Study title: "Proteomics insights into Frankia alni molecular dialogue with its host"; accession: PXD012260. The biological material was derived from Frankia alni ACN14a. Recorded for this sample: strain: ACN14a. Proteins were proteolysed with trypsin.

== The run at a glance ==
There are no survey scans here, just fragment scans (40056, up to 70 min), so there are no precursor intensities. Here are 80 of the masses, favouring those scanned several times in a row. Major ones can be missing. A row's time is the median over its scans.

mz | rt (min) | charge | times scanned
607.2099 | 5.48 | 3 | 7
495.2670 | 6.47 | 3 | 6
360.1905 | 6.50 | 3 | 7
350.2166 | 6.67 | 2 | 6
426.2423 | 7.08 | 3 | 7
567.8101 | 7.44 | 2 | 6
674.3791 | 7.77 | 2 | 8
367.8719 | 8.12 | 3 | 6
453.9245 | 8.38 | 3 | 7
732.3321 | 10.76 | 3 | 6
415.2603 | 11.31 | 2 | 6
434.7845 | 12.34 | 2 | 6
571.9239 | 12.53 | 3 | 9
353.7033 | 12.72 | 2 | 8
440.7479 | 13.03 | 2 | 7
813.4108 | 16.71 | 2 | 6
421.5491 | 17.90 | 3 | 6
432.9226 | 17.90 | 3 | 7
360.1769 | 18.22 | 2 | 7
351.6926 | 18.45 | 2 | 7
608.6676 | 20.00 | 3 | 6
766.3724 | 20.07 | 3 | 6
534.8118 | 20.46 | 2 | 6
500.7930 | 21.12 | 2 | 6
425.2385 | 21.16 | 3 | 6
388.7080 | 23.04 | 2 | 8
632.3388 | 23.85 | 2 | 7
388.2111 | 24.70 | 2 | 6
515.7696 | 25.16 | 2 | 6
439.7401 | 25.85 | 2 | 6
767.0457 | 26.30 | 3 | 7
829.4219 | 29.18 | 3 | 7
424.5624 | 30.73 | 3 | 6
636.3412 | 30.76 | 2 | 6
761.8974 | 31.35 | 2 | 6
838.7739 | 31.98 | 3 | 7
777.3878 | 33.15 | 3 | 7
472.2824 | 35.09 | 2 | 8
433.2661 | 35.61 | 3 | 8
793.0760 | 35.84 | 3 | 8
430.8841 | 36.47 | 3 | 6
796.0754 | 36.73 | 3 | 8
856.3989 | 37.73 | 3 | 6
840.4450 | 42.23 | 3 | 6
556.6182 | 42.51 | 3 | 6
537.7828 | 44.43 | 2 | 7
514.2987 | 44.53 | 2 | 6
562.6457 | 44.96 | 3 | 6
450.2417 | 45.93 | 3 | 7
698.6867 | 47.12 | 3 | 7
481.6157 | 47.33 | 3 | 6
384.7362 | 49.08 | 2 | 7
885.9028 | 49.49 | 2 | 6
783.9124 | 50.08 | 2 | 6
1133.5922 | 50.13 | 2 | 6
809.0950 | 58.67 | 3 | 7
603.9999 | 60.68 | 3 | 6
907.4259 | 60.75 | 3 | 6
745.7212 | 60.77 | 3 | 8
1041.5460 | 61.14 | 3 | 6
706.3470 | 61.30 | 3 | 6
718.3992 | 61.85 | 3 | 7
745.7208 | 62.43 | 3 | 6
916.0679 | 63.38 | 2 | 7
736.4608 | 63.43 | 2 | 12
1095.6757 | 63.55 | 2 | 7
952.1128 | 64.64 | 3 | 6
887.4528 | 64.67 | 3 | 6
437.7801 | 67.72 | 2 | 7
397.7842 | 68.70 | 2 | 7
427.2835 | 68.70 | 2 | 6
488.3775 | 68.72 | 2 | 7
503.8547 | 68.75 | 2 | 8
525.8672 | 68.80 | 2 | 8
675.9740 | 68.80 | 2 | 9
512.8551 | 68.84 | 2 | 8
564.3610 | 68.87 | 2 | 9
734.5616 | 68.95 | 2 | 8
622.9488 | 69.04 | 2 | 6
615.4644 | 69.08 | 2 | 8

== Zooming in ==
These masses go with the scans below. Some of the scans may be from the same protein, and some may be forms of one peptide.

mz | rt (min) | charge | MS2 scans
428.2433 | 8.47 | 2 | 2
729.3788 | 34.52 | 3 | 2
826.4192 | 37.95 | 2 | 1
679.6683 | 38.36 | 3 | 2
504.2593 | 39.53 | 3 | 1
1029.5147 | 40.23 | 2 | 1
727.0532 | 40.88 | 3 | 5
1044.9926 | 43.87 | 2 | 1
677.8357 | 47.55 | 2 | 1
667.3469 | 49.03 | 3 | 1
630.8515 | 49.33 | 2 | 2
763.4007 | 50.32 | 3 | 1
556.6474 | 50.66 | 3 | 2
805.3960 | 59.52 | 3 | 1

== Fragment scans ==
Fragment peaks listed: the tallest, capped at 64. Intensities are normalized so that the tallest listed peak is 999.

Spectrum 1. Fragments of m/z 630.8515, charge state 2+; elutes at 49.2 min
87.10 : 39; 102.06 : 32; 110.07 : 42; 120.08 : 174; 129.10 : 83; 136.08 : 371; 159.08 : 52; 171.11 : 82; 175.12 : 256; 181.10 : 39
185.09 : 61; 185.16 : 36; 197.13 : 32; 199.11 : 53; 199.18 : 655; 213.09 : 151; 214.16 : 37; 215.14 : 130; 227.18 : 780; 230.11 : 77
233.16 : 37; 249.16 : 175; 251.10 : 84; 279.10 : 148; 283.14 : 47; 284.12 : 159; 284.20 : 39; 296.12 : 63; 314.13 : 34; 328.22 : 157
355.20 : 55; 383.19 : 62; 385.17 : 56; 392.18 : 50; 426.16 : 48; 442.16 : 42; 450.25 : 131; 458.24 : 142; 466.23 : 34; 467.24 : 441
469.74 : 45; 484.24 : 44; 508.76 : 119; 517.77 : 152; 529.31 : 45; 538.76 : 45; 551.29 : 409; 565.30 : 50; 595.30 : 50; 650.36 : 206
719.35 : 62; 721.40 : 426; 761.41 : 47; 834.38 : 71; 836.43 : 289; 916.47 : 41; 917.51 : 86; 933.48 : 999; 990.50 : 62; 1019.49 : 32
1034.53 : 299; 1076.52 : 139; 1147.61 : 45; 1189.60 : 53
Fragment assignments: {"120.08": "imm. F", "159.08": "internal TG", "171.11": "internal AV", "175.12": "y1", "181.10": "internal TP-H2O", "185.09": "internal PD-CO", "197.13": "internal LT-H2O", "199.11": "internal TP", "199.18": "a2", "213.09": "internal PD", "215.14": "internal LT", "227.18": "b2", "284.12": "internal PDA", "296.12": "internal TPD-H2O", "314.13": "internal TPD", "328.22": "b3", "383.19": "internal PDAV", "385.17": "internal TPDA", "450.25": "y4", "458.24": "y9-H2O++", "467.24": "y9++", "484.24": "internal PDAVT", "508.76": "y10-H2O++", "517.77": "y10++", "551.29": "y5", "565.30": "y11-H2O++", "650.36": "y6", "721.40": "y7", "836.43": "y8", "933.48": "y9", "1034.53": "y10", "1147.61": "y11"}
Interpretation: ILTPDAVTGFAR
Confidence: 0.99

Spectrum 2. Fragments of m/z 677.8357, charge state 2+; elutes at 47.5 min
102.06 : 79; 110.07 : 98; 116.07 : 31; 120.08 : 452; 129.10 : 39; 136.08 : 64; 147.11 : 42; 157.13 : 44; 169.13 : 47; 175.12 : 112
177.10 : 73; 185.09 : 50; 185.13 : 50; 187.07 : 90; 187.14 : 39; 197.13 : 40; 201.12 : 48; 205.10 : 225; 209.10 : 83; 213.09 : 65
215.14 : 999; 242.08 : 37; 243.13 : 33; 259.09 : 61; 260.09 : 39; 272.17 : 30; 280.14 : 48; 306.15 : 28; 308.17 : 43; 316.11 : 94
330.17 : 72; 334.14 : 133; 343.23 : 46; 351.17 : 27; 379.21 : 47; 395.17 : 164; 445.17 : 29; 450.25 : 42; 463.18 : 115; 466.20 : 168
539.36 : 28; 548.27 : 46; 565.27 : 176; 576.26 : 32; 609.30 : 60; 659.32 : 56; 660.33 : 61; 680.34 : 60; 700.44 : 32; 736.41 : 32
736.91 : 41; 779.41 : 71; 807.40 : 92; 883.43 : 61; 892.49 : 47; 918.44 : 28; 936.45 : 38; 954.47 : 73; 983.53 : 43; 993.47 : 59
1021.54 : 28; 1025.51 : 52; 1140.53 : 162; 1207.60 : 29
Fragment assignments: {"102.06": "imm. E", "110.07": "imm. H", "120.08": "imm. F", "177.10": "a2", "185.09": "internal DP-CO", "187.07": "internal GE", "197.13": "y2-H2O", "205.10": "b2", "209.10": "internal AH", "213.09": "internal DP", "215.14": "y2", "243.13": "internal EI", "259.09": "internal EE", "280.14": "internal AHA", "306.15": "a3", "308.17": "internal VAH", "316.11": "internal GEE", "330.17": "y3", "334.14": "b3", "379.21": "internal VAHA", "395.17": "internal HAAD", "445.17": "b4-H2O", "463.18": "b4", "609.30": "y6", "680.34": "y7", "779.41": "y8", "883.43": "b8", "892.49": "y9", "954.47": "b9", "1021.54": "y10", "1025.51": "b10", "1140.53": "b11", "1207.60": "y12"}
Interpretation: FGEEIVAHAADPV
Confidence: 0.99

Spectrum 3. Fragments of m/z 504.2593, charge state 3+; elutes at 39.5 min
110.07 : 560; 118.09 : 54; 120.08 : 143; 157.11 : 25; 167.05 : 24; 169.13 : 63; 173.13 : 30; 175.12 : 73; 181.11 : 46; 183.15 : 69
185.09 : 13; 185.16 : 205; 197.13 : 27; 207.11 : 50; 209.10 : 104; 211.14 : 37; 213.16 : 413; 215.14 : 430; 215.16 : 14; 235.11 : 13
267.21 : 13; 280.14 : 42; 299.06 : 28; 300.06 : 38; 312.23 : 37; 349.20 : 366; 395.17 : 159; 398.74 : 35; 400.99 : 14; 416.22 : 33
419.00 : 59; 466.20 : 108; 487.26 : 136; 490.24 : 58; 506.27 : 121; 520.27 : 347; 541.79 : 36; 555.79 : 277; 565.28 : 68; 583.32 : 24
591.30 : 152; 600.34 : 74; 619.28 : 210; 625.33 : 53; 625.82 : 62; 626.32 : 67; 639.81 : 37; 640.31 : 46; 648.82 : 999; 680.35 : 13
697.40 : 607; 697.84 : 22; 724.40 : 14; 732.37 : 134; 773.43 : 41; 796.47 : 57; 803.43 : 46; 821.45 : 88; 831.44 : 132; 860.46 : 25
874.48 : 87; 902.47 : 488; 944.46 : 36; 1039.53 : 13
Compared with scan 2, this peptide measures about 156.10 Da heavier. The peaks in common include that scan's y2. Shifted by that mass: that scan's b3 to 490.24 (b4 here), b4 to 619.28 (b5 here), b8 to 1039.53 (b9 here).
Fragment assignments: {"110.07": "imm. H", "118.09": "y1", "120.08": "imm. F", "181.11": "internal AH-CO", "185.16": "internal IV-CO", "197.13": "y2-H2O", "209.10": "internal AH", "213.16": "internal IV", "215.14": "y2", "280.14": "internal AHA", "395.17": "internal HAAD", "416.22": "b7++", "490.24": "b4", "520.27": "b9++", "555.79": "b10++", "591.30": "b11++", "619.28": "b5", "639.81": "b12-H2O++", "640.31": "b12-NH3++", "648.82": "b12++", "732.37": "b6", "831.44": "b7", "874.48": "y9-H2O", "902.47": "b8", "1039.53": "b9"}
Interpretation: RFGEEIVAHAADPV
Confidence: 0.99

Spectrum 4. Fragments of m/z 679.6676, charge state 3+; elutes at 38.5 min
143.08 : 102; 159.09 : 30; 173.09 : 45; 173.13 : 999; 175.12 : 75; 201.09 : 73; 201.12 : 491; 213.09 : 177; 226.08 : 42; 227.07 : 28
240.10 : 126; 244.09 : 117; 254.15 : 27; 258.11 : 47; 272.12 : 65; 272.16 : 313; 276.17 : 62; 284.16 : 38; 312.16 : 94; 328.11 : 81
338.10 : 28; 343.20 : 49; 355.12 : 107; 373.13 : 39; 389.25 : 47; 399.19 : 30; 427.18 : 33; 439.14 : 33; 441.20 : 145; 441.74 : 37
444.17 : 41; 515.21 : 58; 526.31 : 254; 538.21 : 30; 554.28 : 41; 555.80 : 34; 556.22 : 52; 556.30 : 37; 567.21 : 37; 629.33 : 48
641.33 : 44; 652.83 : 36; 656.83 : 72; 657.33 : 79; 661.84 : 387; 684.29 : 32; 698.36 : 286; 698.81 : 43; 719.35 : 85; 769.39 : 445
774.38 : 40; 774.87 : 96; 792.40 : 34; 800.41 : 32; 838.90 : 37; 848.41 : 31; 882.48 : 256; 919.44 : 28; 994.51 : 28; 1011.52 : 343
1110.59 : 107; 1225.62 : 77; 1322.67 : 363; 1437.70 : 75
Fragment assignments: {"143.08": "internal AA", "173.13": "a2", "175.12": "y1", "201.12": "b2", "213.09": "internal DP", "240.10": "internal EQ-H2O", "244.09": "internal QD", "254.15": "b3-H2O", "258.11": "internal EQ", "272.12": "internal AAE", "272.16": "b3", "276.17": "y2", "312.16": "internal PDV", "328.11": "internal DPD", "343.20": "b4", "355.12": "internal EQD-H2O", "373.13": "internal EQD", "389.25": "y3", "427.18": "internal DPDV", "441.20": "internal PDVE", "441.74": "y8++", "444.17": "internal AEQD", "526.31": "y4", "554.28": "internal PDVEI", "555.80": "y10++", "556.30": "y10++ isotope", "641.33": "y5", "652.83": "y12-H2O++", "661.84": "y12++", "698.36": "y6", "719.35": "y13++", "769.39": "y7", "774.38": "y14-H2O++", "774.87": "y14-NH3++", "838.90": "y15-H2O++", "882.48": "y8", "1011.52": "y9", "1110.59": "y10", "1225.62": "y11", "1322.67": "y12", "1437.70": "y13"}
Interpretation: SIAAEQDPDVEIAGDHLTR
Confidence: 0.99

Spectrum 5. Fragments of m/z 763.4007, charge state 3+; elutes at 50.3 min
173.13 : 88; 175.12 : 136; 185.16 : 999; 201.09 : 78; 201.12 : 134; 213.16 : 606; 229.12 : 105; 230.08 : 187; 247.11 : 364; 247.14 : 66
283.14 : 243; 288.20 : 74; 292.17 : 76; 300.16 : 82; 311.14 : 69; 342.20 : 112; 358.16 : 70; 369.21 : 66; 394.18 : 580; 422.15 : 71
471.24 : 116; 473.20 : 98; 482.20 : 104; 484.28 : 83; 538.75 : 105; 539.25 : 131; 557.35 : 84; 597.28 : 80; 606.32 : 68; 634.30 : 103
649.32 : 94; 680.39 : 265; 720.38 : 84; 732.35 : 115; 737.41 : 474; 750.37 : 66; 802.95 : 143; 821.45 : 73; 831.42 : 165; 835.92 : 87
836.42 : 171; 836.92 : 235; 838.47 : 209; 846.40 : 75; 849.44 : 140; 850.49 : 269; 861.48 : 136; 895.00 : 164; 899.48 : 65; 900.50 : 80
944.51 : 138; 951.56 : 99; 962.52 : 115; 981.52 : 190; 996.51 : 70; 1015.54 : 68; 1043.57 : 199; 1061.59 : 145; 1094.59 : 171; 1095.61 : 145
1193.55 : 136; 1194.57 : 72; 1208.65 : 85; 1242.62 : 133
Fragment assignments: {"175.12": "y1", "288.20": "y2", "292.17": "y5++", "369.21": "y7++", "482.20": "b9-H2O++", "538.75": "b10-H2O++", "539.25": "b10-NH3++", "597.28": "b11++", "680.39": "y6", "720.38": "y7-NH3", "737.41": "y7", "850.49": "y8", "899.48": "y17++", "981.52": "y9", "1193.55": "b11"}
Interpretation: M[+15.9949]RVSEGMSSLVLMIGPGHTLR selected as M+1
Confidence: 0.55
Also possible: MRVSEGM[+15.9949]SSLVLMIGPGHTLR selected as M+1 (0.35)

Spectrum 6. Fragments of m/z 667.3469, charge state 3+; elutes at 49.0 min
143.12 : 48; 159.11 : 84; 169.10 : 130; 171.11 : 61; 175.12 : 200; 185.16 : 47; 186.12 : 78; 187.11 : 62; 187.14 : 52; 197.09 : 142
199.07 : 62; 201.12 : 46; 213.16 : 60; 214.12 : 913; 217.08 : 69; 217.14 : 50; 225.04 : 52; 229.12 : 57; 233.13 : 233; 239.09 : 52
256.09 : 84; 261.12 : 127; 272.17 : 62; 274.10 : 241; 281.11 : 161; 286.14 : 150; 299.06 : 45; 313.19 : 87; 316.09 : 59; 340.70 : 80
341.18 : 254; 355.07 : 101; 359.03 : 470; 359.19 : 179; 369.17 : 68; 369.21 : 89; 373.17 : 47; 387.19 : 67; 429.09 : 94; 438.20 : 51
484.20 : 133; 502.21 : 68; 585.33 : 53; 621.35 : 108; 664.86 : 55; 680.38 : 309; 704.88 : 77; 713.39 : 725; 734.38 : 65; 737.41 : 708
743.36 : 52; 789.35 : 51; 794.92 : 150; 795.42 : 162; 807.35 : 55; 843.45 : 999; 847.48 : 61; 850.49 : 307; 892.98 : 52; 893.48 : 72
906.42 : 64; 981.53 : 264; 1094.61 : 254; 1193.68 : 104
Fragment assignments: {"159.11": "a2", "169.10": "b2-H2O", "175.12": "y1", "186.12": "y3-H2O++", "187.11": "b2", "256.09": "internal SEG-H2O", "274.10": "internal SEG", "340.70": "y6++", "369.21": "y7++", "373.17": "b4", "680.38": "y6", "737.41": "y7", "743.36": "b8-CH4SO", "789.35": "b8-H2O", "850.49": "y8", "906.42": "b9", "981.53": "y9", "1094.61": "y10", "1193.68": "y11"}
Interpretation: VSEGM[+15.9949]SSLVLMIGPGHTLR
Confidence: 0.99

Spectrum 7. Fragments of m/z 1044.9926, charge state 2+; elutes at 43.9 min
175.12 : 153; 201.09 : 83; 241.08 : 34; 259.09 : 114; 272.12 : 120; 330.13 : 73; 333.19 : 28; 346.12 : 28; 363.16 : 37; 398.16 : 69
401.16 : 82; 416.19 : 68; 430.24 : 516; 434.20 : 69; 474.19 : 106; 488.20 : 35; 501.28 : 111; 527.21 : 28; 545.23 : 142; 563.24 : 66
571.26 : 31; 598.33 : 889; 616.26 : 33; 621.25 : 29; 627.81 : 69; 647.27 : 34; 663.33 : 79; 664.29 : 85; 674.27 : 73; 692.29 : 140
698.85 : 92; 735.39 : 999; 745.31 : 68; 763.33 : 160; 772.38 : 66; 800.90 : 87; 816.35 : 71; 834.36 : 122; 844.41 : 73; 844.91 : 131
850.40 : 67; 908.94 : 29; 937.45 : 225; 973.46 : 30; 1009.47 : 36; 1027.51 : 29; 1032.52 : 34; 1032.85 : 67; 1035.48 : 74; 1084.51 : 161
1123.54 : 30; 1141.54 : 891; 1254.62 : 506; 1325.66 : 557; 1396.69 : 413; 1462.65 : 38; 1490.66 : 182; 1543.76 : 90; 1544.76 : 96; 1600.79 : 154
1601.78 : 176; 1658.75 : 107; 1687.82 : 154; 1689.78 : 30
Fragment assignments: {"175.12": "y1", "201.09": "internal AE", "241.08": "internal EE-H2O", "259.09": "internal EE", "272.12": "b3", "330.13": "internal AEE", "333.19": "y3", "346.12": "internal EES", "363.16": "internal SGFA", "401.16": "b4", "430.24": "y4", "488.20": "b5", "501.28": "y5", "527.21": "b6-H2O", "598.33": "y6", "627.81": "y12++", "663.33": "y13++", "664.29": "a7", "674.27": "b7-H2O", "692.29": "b7", "698.85": "y14++", "735.39": "y7", "745.31": "b8-H2O", "763.33": "b8", "772.38": "y15++", "800.90": "y16++", "816.35": "b9-H2O", "834.36": "b9", "844.41": "y17++", "844.91": "y17++ isotope", "908.94": "y18++", "937.45": "y9", "973.46": "y19++", "1035.48": "precursor-H2O++", "1084.51": "y10", "1123.54": "y11-H2O", "1141.54": "y11", "1254.62": "y12", "1325.66": "y13", "1396.69": "y14", "1490.66": "b15", "1543.76": "y15", "1544.76": "y15 isotope", "1600.79": "y16", "1601.78": "y16 isotope", "1658.75": "b17", "1687.82": "y17"}
Interpretation: AAEESGFAALGFSDHPAPSAR selected as M+1
Confidence: 0.99

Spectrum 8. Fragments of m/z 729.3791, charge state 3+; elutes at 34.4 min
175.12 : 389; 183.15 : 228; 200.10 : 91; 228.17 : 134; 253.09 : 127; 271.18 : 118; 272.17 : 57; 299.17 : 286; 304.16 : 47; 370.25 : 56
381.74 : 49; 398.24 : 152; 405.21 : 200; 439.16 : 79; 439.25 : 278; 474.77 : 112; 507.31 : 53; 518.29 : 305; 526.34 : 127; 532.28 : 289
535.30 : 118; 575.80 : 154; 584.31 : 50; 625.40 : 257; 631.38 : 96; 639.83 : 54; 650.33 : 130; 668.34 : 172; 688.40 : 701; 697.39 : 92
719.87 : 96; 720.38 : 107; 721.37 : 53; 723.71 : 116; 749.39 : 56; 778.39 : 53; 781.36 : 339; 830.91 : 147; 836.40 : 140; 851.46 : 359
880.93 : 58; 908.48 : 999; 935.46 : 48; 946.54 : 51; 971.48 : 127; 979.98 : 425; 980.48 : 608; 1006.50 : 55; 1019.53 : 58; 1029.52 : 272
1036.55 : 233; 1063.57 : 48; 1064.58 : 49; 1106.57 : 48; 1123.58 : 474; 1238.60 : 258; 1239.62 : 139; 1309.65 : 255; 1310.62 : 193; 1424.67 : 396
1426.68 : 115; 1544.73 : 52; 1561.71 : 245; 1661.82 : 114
Fragment assignments: {"175.12": "y1", "200.10": "internal GAA", "228.17": "b2", "253.09": "internal HD", "299.17": "internal VGAA", "304.16": "y2", "381.74": "b8++", "405.21": "y3", "439.16": "internal HDAD", "439.25": "b9++", "474.77": "b10++", "518.29": "y4", "526.34": "b6", "532.28": "b11++", "575.80": "b12++", "625.40": "b7", "631.38": "y5", "639.83": "b13++", "668.34": "b14++", "688.40": "y6", "723.71": "precursor-NH3+++", "778.39": "b16++", "781.36": "y14++", "830.91": "y15++", "851.46": "y7", "908.48": "y8", "971.48": "y19-NH3++", "979.98": "y19++", "980.48": "y19++ isotope", "1006.50": "b20++", "1019.53": "y9-NH3", "1029.52": "y20++", "1036.55": "y9", "1063.57": "b11", "1064.58": "b11 isotope", "1106.57": "y10-NH3", "1123.58": "y10", "1238.60": "y11", "1309.65": "y12", "1424.67": "y13", "1561.71": "y14"}
Interpretation: KVGAAVVHDADSQGYGILTER
Confidence: 0.99

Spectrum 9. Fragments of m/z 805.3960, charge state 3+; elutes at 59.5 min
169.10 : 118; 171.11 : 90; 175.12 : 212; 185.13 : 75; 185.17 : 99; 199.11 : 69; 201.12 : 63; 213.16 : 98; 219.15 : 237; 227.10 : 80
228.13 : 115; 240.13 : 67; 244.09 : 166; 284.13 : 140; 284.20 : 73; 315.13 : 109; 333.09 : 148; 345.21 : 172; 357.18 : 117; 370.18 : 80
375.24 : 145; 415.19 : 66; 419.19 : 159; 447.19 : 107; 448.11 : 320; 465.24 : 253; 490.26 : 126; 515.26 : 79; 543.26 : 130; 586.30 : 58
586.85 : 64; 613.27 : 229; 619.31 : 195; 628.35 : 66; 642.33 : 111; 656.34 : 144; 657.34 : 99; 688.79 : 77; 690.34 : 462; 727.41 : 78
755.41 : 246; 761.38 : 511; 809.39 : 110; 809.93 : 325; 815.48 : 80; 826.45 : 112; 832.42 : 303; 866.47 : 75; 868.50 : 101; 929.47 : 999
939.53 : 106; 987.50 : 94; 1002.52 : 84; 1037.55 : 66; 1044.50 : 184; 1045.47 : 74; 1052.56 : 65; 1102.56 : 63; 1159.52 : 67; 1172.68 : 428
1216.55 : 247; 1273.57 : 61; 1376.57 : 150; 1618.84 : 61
Fragment assignments: {"169.10": "internal PA", "171.11": "b2", "175.12": "y1", "185.13": "internal IA", "185.17": "internal IV-CO", "201.12": "internal TV", "213.16": "internal IV", "240.13": "internal PAA", "244.09": "internal GAD", "284.13": "internal DPA", "284.20": "internal VIA", "333.09": "internal C[+57.0215]GD", "357.18": "b4", "375.24": "y3", "448.11": "internal C[+57.0215]GDD", "465.24": "y9++", "490.26": "y4", "515.26": "a5", "543.26": "b5", "619.31": "y5", "656.34": "b6", "688.79": "y13++", "690.34": "y6", "727.41": "a7", "755.41": "b7", "761.38": "y7", "832.42": "y8", "868.50": "b8", "929.47": "y9", "939.53": "b9", "1044.50": "y10", "1159.52": "y11", "1216.55": "y12", "1376.57": "y13"}
Interpretation: LGADWIVIAVC[+57.0215]GDDPAAAEDTVR
Confidence: 0.99

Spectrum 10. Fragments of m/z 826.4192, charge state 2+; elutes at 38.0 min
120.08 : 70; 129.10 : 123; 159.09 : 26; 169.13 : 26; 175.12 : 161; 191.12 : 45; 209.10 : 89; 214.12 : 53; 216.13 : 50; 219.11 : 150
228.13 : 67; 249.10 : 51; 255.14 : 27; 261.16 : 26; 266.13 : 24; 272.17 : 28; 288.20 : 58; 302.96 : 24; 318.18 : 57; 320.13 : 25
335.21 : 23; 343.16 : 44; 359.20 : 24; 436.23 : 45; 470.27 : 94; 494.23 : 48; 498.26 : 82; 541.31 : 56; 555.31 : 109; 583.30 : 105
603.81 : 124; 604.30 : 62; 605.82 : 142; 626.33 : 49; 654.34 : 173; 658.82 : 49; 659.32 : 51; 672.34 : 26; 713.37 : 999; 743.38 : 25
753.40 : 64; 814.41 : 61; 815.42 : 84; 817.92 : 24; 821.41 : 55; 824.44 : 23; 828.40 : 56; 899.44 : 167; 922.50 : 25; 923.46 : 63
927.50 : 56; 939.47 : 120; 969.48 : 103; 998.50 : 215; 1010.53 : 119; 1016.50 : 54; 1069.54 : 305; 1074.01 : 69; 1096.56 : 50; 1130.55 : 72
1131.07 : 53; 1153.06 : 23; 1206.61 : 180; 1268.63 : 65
Fragment assignments: {"120.08": "imm. F", "159.09": "imm. W", "175.12": "y1", "191.12": "a2", "209.10": "internal HA", "219.11": "b2", "228.13": "internal VQ", "255.14": "y2-NH3", "266.13": "internal QH", "272.17": "y2", "318.18": "b3", "359.20": "y3", "436.23": "internal AVQH", "555.31": "a5", "583.30": "b5", "603.81": "y11++", "654.34": "b6", "658.82": "y12-H2O++", "659.32": "y12-NH3++", "713.37": "y6", "753.40": "b7", "824.44": "b8", "828.40": "y7", "899.44": "y8", "939.47": "b9", "998.50": "y9", "1069.54": "y10", "1206.61": "y11"}
Interpretation: FAVQHAVADPAWSPR
Confidence: 0.99

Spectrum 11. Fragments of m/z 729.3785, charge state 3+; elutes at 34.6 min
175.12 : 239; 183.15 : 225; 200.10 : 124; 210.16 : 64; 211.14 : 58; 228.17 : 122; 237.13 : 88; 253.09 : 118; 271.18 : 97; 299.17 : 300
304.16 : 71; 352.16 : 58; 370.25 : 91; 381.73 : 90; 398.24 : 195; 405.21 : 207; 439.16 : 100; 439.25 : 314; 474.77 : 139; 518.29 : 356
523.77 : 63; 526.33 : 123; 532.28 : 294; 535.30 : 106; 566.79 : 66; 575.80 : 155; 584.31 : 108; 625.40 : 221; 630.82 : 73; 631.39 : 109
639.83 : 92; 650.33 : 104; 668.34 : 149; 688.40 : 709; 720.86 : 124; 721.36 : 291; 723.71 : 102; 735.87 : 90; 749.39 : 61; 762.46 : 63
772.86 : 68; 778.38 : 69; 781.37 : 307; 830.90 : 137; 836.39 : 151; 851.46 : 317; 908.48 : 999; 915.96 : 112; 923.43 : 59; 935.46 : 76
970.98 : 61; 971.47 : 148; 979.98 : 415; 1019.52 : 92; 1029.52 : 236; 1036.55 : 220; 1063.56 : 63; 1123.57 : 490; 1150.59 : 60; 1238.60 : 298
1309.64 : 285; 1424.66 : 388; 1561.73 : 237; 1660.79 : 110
Same precursor as scan 8 and at about the same time. Shared peaks include scan 8's y11, y12, y13, y14, y14++, y15++, y19++ and y20++.
Fragment assignments: {"175.12": "y1", "200.10": "internal GAA", "210.16": "b2-H2O", "211.14": "b2-NH3", "228.17": "b2", "237.13": "internal VH", "253.09": "internal HD", "299.17": "internal VGAA", "304.16": "y2", "352.16": "internal VHD", "381.73": "b8++", "405.21": "y3", "439.25": "b9++", "474.77": "b10++", "518.29": "y4", "523.77": "b11-NH3++", "526.33": "b6", "532.28": "b11++", "566.79": "b12-H2O++", "575.80": "b12++", "625.40": "b7", "630.82": "b13-H2O++", "639.83": "b13++", "668.34": "b14++", "688.40": "y6", "723.71": "precursor-NH3+++", "762.46": "b8", "772.86": "y14-NH3++", "778.38": "b16++", "781.37": "y14++", "830.90": "y15++", "851.46": "y7", "908.48": "y8", "915.96": "y17++", "970.98": "y19-H2O++", "971.47": "y19-NH3++", "979.98": "y19++", "1019.52": "y9-NH3", "1029.52": "y20++", "1036.55": "y9", "1063.56": "b11", "1123.57": "y10", "1150.59": "b12", "1238.60": "y11", "1309.64": "y12", "1424.66": "y13", "1561.73": "y14", "1660.79": "y15"}
Interpretation: KVGAAVVHDADSQGYGILTER
Confidence: 0.99

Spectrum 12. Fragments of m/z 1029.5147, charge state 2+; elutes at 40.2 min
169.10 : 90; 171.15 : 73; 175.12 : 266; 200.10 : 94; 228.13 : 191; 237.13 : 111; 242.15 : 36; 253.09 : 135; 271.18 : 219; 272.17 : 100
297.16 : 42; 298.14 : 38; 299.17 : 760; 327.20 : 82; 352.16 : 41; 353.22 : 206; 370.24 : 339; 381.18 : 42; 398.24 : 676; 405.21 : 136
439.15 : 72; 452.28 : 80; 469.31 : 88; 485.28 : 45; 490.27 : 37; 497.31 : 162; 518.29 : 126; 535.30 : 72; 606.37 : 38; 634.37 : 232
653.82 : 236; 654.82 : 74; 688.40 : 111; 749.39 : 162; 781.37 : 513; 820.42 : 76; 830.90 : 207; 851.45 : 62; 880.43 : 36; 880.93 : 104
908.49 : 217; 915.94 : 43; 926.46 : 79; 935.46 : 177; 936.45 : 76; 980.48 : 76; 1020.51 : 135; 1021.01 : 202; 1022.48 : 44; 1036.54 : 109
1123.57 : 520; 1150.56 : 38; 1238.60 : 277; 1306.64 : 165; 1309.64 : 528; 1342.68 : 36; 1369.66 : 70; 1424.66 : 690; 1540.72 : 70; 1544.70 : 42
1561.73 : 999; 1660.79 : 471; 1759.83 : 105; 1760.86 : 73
Against scan 11, this peptide measures about 128.10 Da lighter. Shared peaks include scan 11's y11, y12, y13, y14, y14++, y15, y15++ and y17++. Moved by the same mass: scan 11's b6 to 398.24 (b5 here), b7 to 497.31 (b6 here), b8 to 634.37 (b7 here), b11 to 935.46 (b10 here), b12 to 1022.48 (b11 here).
Fragment assignments: {"175.12": "y1", "200.10": "internal GAA", "228.13": "b3", "237.13": "internal VH", "242.15": "internal AAV", "253.09": "internal HD", "271.18": "a4", "299.17": "b4", "352.16": "internal VHD", "370.24": "a5", "398.24": "b5", "405.21": "y3", "469.31": "a6", "497.31": "b6", "518.29": "y4", "606.37": "a7", "634.37": "b7", "688.40": "y6", "749.39": "b8", "781.37": "y14++", "820.42": "b9", "830.90": "y15++", "851.45": "y7", "880.43": "y16++", "908.49": "y8", "915.94": "y17++", "935.46": "b10", "1020.51": "precursor-H2O++", "1021.01": "precursor-NH3++", "1022.48": "b11", "1036.54": "y9", "1123.57": "y10", "1150.56": "b12", "1238.60": "y11", "1309.64": "y12", "1424.66": "y13", "1540.72": "b16", "1544.70": "y14-NH3", "1561.73": "y14", "1660.79": "y15"}
Interpretation: VGAAVVHDADSQGYGILTER
Confidence: 0.99

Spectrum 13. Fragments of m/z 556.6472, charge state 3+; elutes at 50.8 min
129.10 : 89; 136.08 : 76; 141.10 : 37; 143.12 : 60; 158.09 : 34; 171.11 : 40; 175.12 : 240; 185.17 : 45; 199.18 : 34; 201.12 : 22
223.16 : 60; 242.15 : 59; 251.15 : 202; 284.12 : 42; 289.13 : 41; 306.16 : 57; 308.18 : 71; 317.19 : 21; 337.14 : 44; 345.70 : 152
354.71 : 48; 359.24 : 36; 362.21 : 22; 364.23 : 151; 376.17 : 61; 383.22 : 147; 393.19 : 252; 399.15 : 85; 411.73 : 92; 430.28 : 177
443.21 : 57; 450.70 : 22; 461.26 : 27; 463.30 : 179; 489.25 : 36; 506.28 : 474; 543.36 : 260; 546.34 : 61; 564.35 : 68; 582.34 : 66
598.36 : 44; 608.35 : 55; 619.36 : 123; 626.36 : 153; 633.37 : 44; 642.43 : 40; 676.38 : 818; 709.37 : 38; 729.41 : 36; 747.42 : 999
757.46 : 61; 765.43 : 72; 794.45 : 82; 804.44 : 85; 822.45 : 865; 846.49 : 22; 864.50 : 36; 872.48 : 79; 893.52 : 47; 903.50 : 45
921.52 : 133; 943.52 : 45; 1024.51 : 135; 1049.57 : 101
Fragment assignments: {"143.12": "internal VA-CO", "158.09": "y1-NH3", "171.11": "internal VA", "175.12": "y1", "201.12": "internal VT", "223.16": "a2", "242.15": "internal AGI", "251.15": "b2", "289.13": "y2-NH3", "306.16": "y2", "317.19": "b6-H2O++", "345.70": "b7-H2O++", "354.71": "b7++", "364.23": "b3", "376.17": "y3-NH3", "383.22": "b8++", "393.19": "y3", "411.73": "b9++", "463.30": "b4", "489.25": "y4-NH3", "506.28": "y4", "546.34": "b5-H2O", "564.35": "b5", "619.36": "y5", "633.37": "b6-H2O", "676.38": "y6", "729.41": "y7-H2O", "747.42": "y7", "765.43": "b8", "794.45": "a9", "804.44": "b9-H2O", "822.45": "b9", "846.49": "y8", "893.52": "a10", "903.50": "y9", "921.52": "b10", "1049.57": "b12"}
Interpretation: HLIVTSGGGVAGILSMR
Confidence: 0.99

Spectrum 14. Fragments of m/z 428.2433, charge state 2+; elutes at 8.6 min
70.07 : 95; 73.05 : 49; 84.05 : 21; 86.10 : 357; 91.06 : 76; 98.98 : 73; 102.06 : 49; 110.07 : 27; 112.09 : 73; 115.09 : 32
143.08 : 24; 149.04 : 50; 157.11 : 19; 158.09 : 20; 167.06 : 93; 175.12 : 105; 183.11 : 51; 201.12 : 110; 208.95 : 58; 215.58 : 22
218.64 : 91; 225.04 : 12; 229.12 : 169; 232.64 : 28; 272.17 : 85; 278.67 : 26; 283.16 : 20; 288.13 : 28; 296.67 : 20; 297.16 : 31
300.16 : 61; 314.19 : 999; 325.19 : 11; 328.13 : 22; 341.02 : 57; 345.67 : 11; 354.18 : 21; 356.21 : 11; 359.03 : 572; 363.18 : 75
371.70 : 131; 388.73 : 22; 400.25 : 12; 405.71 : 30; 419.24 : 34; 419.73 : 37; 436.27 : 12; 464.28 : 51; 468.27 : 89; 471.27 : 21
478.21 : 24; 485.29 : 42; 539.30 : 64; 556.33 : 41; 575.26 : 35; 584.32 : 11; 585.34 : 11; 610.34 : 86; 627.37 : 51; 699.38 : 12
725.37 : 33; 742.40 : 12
Fragment assignments: {"70.07": "imm. P", "86.10": "imm. L/I", "112.09": "imm. R-NH3", "115.09": "internal AA-CO", "143.08": "internal AA", "157.11": "y1-H2O", "158.09": "y1-NH3", "175.12": "y1", "201.12": "a2", "229.12": "b2", "272.17": "y2", "278.67": "y5++", "300.16": "b3", "314.19": "y6++", "356.21": "internal AAGR", "371.70": "y7++", "419.24": "precursor-H2O++", "419.73": "precursor-NH3++", "468.27": "y4-NH3", "485.29": "y4", "539.30": "y5-NH3", "556.33": "y5", "584.32": "b6", "610.34": "y6-NH3", "627.37": "y6", "725.37": "y7-NH3", "742.40": "y7"}
Interpretation: LDAAGRPR
Confidence: 0.99
Another precursor seems to contribute: LRGHENPDGMR (3+), giving y3 363.18, b4 464.28, y4 478.21, y5 575.26

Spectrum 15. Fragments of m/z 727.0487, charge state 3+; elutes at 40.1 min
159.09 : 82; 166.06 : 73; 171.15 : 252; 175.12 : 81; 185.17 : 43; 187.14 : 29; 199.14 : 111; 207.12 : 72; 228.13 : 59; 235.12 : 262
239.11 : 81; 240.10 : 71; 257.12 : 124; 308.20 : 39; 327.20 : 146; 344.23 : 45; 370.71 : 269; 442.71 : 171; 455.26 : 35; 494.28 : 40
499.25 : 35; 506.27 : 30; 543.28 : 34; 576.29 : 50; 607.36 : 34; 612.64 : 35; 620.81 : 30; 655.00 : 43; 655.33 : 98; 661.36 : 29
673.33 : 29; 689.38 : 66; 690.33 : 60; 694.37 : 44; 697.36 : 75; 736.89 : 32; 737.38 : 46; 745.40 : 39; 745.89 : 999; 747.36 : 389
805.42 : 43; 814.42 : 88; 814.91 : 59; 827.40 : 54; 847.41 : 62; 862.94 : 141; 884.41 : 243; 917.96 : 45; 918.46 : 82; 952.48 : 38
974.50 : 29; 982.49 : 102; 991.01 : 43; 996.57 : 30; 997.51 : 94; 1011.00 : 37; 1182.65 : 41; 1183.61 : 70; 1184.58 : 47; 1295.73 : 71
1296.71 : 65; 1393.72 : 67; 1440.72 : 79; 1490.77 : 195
Fragment assignments: {"159.09": "imm. W", "171.15": "a2", "175.12": "y1", "199.14": "b2", "207.12": "internal PH-CO", "228.13": "internal VQ", "235.12": "internal PH", "257.12": "internal QQ", "308.20": "internal PPL", "327.20": "b3", "442.71": "y8++", "455.26": "b4", "494.28": "internal PPLW", "499.25": "y9++", "576.29": "y5", "607.36": "internal PPLWL", "689.38": "b6", "690.33": "y6", "697.36": "y12++", "736.89": "b13-NH3++", "737.38": "y13-NH3++", "745.89": "y13++", "747.36": "y7", "805.42": "y14-H2O++", "814.42": "y14++", "862.94": "y15++", "884.41": "y8", "917.96": "y16-H2O++", "918.46": "y16-NH3++", "974.50": "b17++", "982.49": "y17-NH3++", "991.01": "y17++", "996.57": "b9", "997.51": "y9", "1182.65": "b10", "1295.73": "b11", "1393.72": "y12", "1490.77": "y13"}
Interpretation: VVQQPHPPLWLHGNSAWGR
Confidence: 0.99

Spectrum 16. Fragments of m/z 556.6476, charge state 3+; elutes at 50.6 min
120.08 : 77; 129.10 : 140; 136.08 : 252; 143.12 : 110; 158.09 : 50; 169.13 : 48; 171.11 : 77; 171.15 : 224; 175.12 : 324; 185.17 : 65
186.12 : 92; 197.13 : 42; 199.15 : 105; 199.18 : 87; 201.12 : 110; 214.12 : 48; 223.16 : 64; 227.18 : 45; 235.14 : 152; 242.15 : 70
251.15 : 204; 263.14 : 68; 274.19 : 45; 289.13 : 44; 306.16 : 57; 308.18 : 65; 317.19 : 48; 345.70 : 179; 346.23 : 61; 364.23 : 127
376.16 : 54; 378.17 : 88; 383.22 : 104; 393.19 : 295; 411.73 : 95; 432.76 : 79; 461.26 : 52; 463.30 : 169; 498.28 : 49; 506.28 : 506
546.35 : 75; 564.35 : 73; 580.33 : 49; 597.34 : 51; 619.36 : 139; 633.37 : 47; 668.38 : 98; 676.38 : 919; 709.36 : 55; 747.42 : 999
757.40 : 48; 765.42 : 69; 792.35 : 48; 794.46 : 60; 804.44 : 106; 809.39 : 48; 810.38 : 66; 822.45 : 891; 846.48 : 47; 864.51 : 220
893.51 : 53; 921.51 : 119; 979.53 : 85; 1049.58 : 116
The same precursor as scan 13 and at about the same time. Shared peaks include that scan's y1, y2, y3, y4, y5, y6, y7 and y8.
Fragment assignments: {"143.12": "internal VA-CO", "158.09": "y1-NH3", "171.11": "internal VA", "175.12": "y1", "199.18": "internal LI-CO", "201.12": "internal VT", "214.12": "internal GGV", "223.16": "a2", "227.18": "internal LI", "242.15": "internal AGI", "251.15": "b2", "289.13": "y2-NH3", "306.16": "y2", "317.19": "b6-H2O++", "345.70": "b7-H2O++", "346.23": "b3-H2O", "364.23": "b3", "376.16": "y3-NH3", "383.22": "b8++", "393.19": "y3", "411.73": "b9++", "461.26": "b10++", "463.30": "b4", "506.28": "y4", "546.35": "b5-H2O", "564.35": "b5", "619.36": "y5", "633.37": "b6-H2O", "676.38": "y6", "747.42": "y7", "765.42": "b8", "804.44": "b9-H2O", "822.45": "b9", "846.48": "y8", "921.51": "b10", "1049.58": "b12"}
Interpretation: HLIVTSGGGVAGILSMR
Confidence: 0.99
Another precursor seems to contribute: VVYVDIDPVAVVHSR (3+), giving b2 199.15, y4 498.28, y5 597.34, y6 668.38, y8 864.51, y9 979.53

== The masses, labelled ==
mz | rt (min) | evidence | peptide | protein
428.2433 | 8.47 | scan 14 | LDAAGRPR | Dehydrogenase (Q0RJ76)
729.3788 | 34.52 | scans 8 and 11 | KVGAAVVHDADSQGYGILTER | CBS domain-containing protein (Q0RDJ7)
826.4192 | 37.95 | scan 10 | FAVQHAVADPAWSPR | Dehydrogenase (Q0RJ76)
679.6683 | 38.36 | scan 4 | SIAAEQDPDVEIAGDHLTR | CBS domain-containing protein (Q0RDJ7)
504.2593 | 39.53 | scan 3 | RFGEEIVAHAADPV | Dehydrogenase (Q0RJ76)
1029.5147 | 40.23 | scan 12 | VGAAVVHDADSQGYGILTER | CBS domain-containing protein (Q0RDJ7)
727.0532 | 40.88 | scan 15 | VVQQPHPPLWLHGNSAWGR | Dehydrogenase (Q0RJ76)
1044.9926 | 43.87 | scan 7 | AAEESGFAALGFSDHPAPSAR selected as M+1 | Dehydrogenase (Q0RJ76)
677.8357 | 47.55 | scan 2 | FGEEIVAHAADPV | Dehydrogenase (Q0RJ76)
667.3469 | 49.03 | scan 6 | VSEGM[+15.9949]SSLVLMIGPGHTLR | CBS domain-containing protein (Q0RDJ7)
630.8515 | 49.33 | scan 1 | ILTPDAVTGFAR | Dehydrogenase (Q0RJ76)
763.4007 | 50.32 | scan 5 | M[+15.9949]RVSEGMSSLVLMIGPGHTLR selected as M+1 (site uncertain) | CBS domain-containing protein (Q0RDJ7)
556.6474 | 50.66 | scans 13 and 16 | HLIVTSGGGVAGILSMR | CBS domain-containing protein (Q0RDJ7)
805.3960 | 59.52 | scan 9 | LGADWIVIAVC[+57.0215]GDDPAAAEDTVR | Dehydrogenase (Q0RJ76)

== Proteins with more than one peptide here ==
- Scans 1, 2, 3, 7, 9, 10, 14 and 15: 8 peptides of Dehydrogenase (FRAAL3793, Q0RJ76). These scans cover residues 3-50, 169-187, 232-239 and 274-310 of its 310 residues.
- Scans 4, 5, 6, 8, 11, 12, 13 and 16: 6 peptides of CBS domain-containing protein (FRAAL5840, Q0RDJ7). These scans cover residues 1-21, 31-51, 56-74 and 99-115 of its 128 residues.